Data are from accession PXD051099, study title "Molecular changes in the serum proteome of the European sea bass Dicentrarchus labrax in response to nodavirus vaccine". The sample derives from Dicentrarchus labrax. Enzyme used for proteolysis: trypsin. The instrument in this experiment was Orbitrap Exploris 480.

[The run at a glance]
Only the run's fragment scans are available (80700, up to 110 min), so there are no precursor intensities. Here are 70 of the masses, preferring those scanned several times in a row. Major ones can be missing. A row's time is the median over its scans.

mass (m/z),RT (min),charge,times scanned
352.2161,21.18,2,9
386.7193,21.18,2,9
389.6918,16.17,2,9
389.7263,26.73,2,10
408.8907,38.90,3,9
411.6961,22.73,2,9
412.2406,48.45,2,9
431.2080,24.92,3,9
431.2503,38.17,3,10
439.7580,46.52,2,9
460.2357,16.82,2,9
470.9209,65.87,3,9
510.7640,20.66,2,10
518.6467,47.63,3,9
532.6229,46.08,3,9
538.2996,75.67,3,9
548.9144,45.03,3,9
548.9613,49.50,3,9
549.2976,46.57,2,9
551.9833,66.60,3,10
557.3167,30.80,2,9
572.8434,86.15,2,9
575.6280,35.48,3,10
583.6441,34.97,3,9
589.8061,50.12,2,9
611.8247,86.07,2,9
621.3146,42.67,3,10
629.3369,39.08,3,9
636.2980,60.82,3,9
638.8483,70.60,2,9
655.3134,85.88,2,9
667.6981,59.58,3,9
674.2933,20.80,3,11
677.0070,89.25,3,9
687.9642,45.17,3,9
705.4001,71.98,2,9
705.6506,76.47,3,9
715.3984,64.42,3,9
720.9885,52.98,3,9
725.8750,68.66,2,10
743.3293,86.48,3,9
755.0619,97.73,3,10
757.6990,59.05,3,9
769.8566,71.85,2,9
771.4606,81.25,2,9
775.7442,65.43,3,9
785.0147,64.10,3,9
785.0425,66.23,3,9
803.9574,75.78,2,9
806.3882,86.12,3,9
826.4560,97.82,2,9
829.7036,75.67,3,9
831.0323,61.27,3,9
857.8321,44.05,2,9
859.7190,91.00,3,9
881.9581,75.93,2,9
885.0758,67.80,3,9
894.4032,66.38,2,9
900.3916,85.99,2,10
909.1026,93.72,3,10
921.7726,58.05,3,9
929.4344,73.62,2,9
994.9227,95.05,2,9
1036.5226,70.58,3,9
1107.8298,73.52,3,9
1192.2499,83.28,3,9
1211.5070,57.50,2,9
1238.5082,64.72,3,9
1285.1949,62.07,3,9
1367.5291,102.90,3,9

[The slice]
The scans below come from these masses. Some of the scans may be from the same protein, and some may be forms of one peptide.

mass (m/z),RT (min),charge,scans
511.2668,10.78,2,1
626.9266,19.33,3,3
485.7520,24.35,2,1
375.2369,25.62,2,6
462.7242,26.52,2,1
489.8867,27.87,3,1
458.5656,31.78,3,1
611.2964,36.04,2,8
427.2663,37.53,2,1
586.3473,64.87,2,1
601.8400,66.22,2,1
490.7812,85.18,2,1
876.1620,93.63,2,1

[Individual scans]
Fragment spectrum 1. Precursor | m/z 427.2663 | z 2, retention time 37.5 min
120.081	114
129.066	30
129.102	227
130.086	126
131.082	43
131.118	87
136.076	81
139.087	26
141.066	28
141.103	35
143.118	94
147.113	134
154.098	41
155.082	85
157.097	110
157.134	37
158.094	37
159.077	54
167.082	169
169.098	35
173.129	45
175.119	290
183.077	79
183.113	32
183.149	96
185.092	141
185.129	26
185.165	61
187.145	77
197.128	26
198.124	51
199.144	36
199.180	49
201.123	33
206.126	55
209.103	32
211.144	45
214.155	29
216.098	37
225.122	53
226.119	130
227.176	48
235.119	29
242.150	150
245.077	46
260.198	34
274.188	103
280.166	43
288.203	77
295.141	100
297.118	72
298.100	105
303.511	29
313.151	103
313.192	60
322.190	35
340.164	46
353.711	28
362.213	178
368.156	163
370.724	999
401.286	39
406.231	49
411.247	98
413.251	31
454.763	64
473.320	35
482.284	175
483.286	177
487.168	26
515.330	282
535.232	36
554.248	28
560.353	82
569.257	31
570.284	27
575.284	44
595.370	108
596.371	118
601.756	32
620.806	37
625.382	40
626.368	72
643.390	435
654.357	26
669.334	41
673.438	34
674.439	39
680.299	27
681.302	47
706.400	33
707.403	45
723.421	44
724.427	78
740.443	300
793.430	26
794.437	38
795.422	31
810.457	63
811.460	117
Top candidate: LPQNILR (confident, 99%)
From: Complement component C7 (c7b, A0A8C4NZI5)
Ions assigned:
175.119,y1
288.203,y2
401.286,y3
515.330,y4
643.390,y5
740.443,y6
370.724,y6++
211.144,b2
158.094,y1-NH3
626.368,y5-NH3
723.421,y6-NH3
362.213,y6-NH3++
183.149,a2
340.164,internal PQN

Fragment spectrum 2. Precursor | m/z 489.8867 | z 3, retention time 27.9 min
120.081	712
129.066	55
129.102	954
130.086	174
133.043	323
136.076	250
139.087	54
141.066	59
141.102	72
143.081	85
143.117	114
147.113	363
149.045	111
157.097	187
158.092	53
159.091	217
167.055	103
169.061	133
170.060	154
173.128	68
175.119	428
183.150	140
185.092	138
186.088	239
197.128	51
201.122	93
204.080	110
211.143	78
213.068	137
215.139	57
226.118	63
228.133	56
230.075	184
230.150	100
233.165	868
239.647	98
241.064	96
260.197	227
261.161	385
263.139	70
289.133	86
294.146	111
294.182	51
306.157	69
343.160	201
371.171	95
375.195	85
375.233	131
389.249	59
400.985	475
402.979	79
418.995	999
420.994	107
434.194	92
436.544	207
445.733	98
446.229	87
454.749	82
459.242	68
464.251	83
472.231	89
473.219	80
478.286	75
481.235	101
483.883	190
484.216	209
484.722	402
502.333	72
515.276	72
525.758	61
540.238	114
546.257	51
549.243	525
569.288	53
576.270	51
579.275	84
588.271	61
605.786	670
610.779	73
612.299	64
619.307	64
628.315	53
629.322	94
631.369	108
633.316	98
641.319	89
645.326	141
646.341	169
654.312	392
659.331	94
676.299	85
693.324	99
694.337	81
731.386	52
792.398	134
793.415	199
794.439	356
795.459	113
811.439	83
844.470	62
Top candidate: C(+57.02)PLETGC(+57.02)GDRFR (confident, 99%)
From: Complement component C7 (c7b, A0A8C4NZI5)
Ions assigned:
175.119,y1
478.286,y3
239.647,y3++
434.194,y7++
484.722,y8++
549.243,y9++
605.786,y10++
654.312,y11++
436.544,y11+++
371.171,b3
158.092,y1-NH3
633.316,y5-NH3
540.238,y9-H2O++
133.043,a1
483.883,prec-H2O+++
484.216,prec-NH3+++
120.081,imm F

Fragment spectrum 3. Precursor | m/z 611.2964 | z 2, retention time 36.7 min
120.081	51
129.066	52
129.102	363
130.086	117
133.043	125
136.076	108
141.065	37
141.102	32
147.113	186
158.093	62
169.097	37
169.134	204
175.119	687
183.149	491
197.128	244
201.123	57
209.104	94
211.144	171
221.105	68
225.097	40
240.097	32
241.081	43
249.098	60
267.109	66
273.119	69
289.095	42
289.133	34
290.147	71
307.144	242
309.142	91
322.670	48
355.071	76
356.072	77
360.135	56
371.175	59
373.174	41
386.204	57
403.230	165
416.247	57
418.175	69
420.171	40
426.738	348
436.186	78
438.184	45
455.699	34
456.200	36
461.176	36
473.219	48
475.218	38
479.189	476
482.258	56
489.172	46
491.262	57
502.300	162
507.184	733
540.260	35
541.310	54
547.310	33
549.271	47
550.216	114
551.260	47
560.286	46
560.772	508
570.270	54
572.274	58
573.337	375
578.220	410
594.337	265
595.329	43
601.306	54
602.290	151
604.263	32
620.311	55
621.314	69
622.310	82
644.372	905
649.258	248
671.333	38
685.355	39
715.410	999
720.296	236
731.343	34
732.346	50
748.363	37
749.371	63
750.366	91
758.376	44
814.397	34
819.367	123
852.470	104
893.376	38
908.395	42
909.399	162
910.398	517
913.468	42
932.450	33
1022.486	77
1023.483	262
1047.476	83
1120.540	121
Top candidate: KM(+15.99)EDEAVLDR (fairly confident, 90%)
From: Anion exchange protein (slc4a4a, A0A8C4NZ75)
Ions assigned:
175.119,y1
290.147,y2
403.230,y3
502.300,y4
573.337,y5
649.258,b5
720.296,b6
819.367,b7
932.450,b8
1047.476,b9
158.093,y1-NH3
273.119,y2-NH3
386.204,y3-NH3
685.355,y6-NH3
602.290,prec-H2O++

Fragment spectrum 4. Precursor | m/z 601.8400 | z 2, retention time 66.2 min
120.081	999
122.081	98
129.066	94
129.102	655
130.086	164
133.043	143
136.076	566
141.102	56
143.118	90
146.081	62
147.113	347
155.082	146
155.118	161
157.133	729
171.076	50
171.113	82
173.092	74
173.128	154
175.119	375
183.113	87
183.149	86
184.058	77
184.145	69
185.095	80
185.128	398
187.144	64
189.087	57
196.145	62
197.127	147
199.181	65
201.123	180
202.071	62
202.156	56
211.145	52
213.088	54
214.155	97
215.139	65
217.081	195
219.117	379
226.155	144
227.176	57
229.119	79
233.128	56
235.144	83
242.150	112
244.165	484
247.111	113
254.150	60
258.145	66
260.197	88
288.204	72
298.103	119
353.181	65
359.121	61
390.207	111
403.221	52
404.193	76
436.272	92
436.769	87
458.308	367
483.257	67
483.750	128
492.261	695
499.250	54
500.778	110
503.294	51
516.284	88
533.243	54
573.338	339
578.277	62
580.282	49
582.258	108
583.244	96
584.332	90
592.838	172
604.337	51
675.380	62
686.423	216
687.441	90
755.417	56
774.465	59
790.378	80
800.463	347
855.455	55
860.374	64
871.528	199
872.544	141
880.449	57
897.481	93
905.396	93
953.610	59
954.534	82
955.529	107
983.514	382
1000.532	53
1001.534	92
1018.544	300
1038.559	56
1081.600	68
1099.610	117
Top candidate: unidentified

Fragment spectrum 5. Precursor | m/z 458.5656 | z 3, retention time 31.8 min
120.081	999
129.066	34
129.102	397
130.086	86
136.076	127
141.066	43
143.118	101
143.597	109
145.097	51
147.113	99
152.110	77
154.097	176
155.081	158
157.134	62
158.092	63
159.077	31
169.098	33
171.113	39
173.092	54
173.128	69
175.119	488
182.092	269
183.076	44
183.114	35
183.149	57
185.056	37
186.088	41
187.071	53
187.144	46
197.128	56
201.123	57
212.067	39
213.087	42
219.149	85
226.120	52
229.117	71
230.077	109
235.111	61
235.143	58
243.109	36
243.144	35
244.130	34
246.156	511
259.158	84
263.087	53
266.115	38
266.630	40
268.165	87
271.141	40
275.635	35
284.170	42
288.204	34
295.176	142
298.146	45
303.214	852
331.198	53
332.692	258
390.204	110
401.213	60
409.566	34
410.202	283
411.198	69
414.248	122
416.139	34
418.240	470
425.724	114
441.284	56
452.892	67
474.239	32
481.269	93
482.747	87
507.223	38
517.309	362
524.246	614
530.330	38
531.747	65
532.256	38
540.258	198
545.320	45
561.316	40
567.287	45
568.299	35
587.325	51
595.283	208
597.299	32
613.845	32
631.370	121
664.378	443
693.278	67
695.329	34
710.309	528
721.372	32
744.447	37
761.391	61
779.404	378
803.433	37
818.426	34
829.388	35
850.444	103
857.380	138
Top candidate: unidentified

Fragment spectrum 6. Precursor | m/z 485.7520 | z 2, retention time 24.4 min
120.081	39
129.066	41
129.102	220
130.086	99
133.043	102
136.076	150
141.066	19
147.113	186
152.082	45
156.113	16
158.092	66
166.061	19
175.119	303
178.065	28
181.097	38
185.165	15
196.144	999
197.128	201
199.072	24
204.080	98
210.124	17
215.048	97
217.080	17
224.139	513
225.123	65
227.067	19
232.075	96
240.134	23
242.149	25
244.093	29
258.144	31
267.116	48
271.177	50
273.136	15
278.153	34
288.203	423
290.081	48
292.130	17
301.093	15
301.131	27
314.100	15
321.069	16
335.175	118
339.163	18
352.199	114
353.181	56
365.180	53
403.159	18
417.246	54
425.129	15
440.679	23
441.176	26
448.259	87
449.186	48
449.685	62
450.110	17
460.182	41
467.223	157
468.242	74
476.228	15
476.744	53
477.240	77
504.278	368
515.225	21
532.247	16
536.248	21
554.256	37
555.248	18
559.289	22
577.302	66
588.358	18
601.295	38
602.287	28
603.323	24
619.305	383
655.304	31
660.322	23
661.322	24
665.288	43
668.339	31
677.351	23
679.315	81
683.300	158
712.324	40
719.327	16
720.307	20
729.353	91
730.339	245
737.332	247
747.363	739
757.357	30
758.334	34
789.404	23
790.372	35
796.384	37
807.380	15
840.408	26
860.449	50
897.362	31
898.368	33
Top candidate: ESHLSEIR (fairly confident, 95%)
From: Growth regulating estrogen receptor binding 1 (greb1, A0A8C4IM65)
Ions assigned:
175.119,y1
288.203,y2
417.246,y3
504.278,y4
217.080,b2
467.223,b4
554.256,b5
683.300,b6
796.384,b7
158.092,y1-NH3
271.177,y2-NH3
199.072,b2-H2O
536.248,b5-H2O
665.288,b6-H2O
655.304,a6
476.744,prec-H2O++
477.240,prec-NH3++
Another precursor seems to contribute: AC(+57.02)C(+57.02)ELGMK (2+, m/z 484.70): y1 147.113, b2 232.075, y2 278.153, y3 335.175, y4 448.259, y5 577.302, y6 737.332, y7 897.362

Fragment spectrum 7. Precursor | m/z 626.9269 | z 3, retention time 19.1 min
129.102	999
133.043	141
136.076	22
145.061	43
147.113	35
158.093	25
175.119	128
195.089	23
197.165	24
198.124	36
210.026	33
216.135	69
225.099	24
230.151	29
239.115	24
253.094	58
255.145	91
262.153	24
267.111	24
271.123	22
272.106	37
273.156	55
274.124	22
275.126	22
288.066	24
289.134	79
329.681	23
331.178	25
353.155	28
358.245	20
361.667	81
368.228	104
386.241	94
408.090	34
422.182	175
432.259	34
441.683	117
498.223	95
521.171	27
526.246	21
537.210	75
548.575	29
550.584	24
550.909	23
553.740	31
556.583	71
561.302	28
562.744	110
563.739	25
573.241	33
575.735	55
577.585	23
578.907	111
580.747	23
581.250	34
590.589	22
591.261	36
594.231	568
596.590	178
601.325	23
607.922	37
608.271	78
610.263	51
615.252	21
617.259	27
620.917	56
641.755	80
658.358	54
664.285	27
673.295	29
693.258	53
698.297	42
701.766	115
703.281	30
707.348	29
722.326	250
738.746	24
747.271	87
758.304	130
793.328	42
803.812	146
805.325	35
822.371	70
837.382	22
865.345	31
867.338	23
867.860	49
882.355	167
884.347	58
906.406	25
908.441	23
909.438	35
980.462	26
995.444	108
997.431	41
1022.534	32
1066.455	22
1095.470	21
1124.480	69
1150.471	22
Top candidate: (-17.03)-QWHMRC(+57.02)LKC(+57.02)C(+57.02)EC(+57.02)K (fairly confident, 90%)
From: LIM/homeobox protein Lhx9 (lhx2b, A0A8P4KS31)
Ions assigned:
147.113,y1
884.347,y6
997.431,y7
722.326,b5
361.667,b5++
882.355,b6
441.683,b6++
995.444,b7
498.223,b7++
129.102,y1-H2O
289.134,y2-H2O
353.155,b5-NH3++
865.345,b6-NH3
620.917,prec-H2O+++
133.043,imm C(cam)

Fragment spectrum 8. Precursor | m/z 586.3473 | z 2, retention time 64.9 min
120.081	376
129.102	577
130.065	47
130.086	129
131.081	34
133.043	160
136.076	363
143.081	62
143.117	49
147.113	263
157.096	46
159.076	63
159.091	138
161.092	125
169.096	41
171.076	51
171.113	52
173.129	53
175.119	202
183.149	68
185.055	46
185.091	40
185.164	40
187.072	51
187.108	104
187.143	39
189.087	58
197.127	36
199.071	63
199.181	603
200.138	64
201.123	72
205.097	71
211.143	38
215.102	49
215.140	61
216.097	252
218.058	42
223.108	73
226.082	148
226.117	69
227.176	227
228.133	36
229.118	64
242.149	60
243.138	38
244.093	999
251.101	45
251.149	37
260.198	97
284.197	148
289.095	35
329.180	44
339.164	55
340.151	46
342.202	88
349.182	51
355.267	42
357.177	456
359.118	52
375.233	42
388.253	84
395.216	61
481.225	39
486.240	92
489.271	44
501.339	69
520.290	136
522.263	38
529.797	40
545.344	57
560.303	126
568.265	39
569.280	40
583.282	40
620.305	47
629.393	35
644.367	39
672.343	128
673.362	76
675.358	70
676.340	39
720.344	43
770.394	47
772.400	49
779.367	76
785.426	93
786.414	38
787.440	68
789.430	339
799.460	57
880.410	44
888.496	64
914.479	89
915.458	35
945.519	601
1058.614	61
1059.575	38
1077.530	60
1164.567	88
Top candidate: LLGVC(+57.02)QLGALK (confident, 99%)
From: Complement component C7 (c7b, A0A8C4NZI5)
Ions assigned:
147.113,y1
260.198,y2
388.253,y4
501.339,y5
629.393,y6
789.430,y7
395.216,y7++
888.496,y8
945.519,y9
1058.614,y10
529.797,y10++
227.176,b2
284.197,b3
129.102,y1-H2O
130.086,y1-NH3
772.400,y7-NH3
199.181,a2
242.149,internal LGA
133.043,imm C(cam)

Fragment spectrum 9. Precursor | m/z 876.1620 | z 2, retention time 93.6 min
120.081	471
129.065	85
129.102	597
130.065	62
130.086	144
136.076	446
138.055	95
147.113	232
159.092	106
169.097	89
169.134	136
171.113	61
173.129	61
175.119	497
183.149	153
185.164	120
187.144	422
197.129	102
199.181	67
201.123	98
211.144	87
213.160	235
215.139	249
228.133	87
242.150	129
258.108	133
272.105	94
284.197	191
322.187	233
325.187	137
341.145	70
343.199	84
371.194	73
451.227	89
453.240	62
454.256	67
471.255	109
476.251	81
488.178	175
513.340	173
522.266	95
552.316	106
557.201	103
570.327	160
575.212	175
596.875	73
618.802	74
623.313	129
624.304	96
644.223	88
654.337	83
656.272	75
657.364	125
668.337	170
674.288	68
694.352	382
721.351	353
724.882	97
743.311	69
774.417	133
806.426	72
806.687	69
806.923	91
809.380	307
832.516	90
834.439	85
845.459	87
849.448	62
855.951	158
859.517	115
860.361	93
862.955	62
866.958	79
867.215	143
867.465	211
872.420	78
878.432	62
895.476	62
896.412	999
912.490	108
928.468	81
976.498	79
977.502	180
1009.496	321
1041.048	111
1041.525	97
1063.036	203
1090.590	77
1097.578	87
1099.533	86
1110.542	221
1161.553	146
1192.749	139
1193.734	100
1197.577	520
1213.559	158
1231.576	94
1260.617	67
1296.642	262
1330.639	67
Top candidate: unassigned

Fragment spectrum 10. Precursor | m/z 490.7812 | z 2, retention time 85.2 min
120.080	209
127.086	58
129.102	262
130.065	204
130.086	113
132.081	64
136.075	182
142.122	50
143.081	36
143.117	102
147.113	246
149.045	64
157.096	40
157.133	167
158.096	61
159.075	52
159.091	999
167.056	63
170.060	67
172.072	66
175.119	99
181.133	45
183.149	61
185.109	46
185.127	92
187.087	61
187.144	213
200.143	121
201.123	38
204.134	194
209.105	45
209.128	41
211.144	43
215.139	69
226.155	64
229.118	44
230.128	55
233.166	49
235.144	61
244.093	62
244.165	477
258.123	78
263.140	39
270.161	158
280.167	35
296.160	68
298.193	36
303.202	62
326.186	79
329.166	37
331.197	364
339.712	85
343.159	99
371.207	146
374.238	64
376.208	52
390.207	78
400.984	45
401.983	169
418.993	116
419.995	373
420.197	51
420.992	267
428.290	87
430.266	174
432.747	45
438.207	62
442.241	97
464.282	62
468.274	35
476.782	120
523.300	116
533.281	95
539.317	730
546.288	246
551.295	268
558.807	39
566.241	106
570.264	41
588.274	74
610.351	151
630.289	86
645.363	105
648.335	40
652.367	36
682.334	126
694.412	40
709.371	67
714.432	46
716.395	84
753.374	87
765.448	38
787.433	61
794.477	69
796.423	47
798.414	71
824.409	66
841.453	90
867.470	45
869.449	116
Top candidate: LAAWAHRR (fairly confident, 85%)
From: Growth regulating estrogen receptor binding 1 (greb1, A0A8C4IM65)
Ions assigned:
175.119,y1
468.274,y3
539.317,y4
270.161,y4++
796.423,y6
867.470,y7
185.127,b2
442.241,b4
390.207,y6-NH3++
157.133,a2
159.091,imm W

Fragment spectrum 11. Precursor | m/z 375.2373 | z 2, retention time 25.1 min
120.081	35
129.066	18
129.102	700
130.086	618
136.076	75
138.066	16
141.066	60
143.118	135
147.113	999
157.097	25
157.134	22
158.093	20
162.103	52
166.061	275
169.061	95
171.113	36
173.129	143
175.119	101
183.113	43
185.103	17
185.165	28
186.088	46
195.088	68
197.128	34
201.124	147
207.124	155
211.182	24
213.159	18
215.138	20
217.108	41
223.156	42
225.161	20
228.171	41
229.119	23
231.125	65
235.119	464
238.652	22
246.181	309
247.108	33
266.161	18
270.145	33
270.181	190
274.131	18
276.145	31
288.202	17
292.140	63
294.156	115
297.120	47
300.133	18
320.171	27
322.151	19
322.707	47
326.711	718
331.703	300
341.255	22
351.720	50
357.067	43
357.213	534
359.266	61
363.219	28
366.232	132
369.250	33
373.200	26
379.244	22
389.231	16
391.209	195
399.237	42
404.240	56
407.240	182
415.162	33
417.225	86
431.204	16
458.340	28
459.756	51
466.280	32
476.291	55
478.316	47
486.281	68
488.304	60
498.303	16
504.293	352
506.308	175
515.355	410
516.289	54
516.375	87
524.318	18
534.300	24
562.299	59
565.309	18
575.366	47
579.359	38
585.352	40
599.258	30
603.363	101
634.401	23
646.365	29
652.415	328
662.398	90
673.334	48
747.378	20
Top candidate: IGVHVPK (fairly confident, 85%)
From: Anion exchange protein (slc4a4a, A0A8C4NZ75)
Ions assigned:
147.113,y1
579.359,y5
171.113,b2
270.181,b3
407.240,b4
506.308,b5
603.363,b6
129.102,y1-H2O
130.086,y1-NH3
389.231,b4-H2O
488.304,b5-H2O
585.352,b6-H2O
143.118,a2
379.244,a4
478.316,a5
575.366,a6
366.232,prec-H2O++
294.156,internal GVH

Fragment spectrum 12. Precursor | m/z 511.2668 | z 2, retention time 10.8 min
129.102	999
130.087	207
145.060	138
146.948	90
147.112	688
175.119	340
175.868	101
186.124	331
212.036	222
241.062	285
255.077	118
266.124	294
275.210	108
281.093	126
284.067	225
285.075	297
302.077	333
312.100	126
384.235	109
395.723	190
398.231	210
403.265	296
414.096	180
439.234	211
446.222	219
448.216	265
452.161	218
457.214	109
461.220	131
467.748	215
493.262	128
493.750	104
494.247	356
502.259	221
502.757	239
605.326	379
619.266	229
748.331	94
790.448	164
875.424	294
Top candidate: SGSGKSDAGKK (fairly confident, 95%)
From: High mobility group protein B2 (A0A8P4G850)
Ions assigned:
147.112,y1
275.210,y2
403.265,y4
605.326,y6
790.448,y8
395.723,y8++
439.234,y9++
467.748,y10++
145.060,b2
619.266,b7
875.424,b10
129.102,y1-H2O
130.087,y1-NH3
502.259,prec-H2O++
502.757,prec-NH3++

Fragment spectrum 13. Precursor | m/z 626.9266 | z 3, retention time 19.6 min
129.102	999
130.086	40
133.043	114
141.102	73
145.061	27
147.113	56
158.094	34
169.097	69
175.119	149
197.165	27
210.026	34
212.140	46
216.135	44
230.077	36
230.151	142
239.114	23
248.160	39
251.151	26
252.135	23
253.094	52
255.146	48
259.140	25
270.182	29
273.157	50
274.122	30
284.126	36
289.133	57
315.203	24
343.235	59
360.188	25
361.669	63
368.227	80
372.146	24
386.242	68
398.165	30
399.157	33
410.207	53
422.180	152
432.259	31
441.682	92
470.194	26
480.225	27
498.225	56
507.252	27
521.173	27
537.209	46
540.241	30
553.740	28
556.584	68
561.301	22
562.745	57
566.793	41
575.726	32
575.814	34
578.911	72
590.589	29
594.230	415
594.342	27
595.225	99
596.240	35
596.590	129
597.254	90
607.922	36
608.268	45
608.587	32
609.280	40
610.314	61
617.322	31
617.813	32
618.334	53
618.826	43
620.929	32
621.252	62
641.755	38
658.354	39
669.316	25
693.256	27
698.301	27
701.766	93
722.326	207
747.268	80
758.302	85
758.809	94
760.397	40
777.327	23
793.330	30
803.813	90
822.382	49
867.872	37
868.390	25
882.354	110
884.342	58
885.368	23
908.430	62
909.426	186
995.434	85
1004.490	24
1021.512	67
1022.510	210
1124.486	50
The same precursor as scan 7 and at about the same time. The peaks in common include that scan's b5, b5++, b6, b6++, b7, b7++, y1 and y6.
Top candidate: (-17.03)-QWHMRC(+57.02)LKC(+57.02)C(+57.02)EC(+57.02)K (leaning, 75%)
From: LIM/homeobox protein Lhx9 (lhx2b, A0A8P4KS31), if the peptide is right
Ions assigned:
147.113,y1
884.342,y6
722.326,b5
361.669,b5++
882.354,b6
441.682,b6++
995.434,b7
498.225,b7++
129.102,y1-H2O
130.086,y1-NH3
289.133,y2-H2O
620.929,prec-H2O+++
621.252,prec-NH3+++
133.043,imm C(cam)

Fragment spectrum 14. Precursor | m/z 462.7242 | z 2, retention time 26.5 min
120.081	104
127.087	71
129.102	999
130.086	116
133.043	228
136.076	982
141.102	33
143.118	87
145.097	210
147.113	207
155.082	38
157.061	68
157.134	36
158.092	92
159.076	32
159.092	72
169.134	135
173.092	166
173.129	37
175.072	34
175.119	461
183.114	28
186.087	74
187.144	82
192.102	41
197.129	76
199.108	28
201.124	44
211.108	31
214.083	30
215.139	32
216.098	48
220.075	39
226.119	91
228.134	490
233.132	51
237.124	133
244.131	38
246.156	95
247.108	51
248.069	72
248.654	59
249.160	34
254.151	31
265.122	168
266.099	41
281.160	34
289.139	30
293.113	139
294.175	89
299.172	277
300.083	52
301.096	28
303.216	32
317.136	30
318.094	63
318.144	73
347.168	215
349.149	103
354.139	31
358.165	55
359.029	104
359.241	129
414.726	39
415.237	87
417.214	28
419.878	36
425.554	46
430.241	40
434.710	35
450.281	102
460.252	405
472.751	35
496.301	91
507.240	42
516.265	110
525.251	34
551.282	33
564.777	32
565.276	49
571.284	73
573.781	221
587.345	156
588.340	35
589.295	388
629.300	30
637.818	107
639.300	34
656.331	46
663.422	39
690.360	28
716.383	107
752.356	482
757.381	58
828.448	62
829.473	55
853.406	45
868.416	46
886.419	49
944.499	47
Top candidate: ATYEIGDR (confident, 99%)
From: Complement component C7 (c7b, A0A8C4NZI5)
Ions assigned:
175.119,y1
347.168,y3
460.252,y4
589.295,y5
752.356,y6
853.406,y7
173.092,b2
158.092,y1-NH3
571.284,y5-H2O
155.082,b2-H2O
318.144,b3-H2O
145.097,a2
136.076,imm Y

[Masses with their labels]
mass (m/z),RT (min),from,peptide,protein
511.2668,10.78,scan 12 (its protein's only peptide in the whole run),SGSGKSDAGKK,High mobility group protein B2 (A0A8P4G850) (rests on one peptide)
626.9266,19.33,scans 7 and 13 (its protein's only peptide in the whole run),(-17.03)-QWHMRC(+57.02)LKC(+57.02)C(+57.02)EC(+57.02)K,lhx2b (rests on one peptide)
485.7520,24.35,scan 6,ESHLSEIR,greb1
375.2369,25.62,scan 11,IGVHVPK,slc4a4a
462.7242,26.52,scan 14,ATYEIGDR,c7b
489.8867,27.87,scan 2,C(+57.02)PLETGC(+57.02)GDRFR,c7b
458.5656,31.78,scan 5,no label,-
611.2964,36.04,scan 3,KM(+15.99)EDEAVLDR,slc4a4a
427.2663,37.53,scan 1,LPQNILR,c7b
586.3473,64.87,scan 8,LLGVC(+57.02)QLGALK,c7b
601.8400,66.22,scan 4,no label,-
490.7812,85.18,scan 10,LAAWAHRR,greb1
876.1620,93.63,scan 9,no label,-

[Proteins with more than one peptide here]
- Scans 1, 2, 8 and 14: 4 peptides of Complement component C7 (c7b, A0A8C4NZI5). These scans cover residues 81-92, 180-186, 635-642 and 728-738 of its 831 residues.
- Scans 3 and 11: 2 peptides of Anion exchange protein (slc4a4a, A0A8C4NZ75). These scans cover residues 6-15 and 37-43 of its 1112 residues.
- Scans 6 and 10: 2 peptides of Growth regulating estrogen receptor binding 1 (greb1, A0A8C4IM65). These scans cover residues 478-485 and 1012-1019 of its 1953 residues.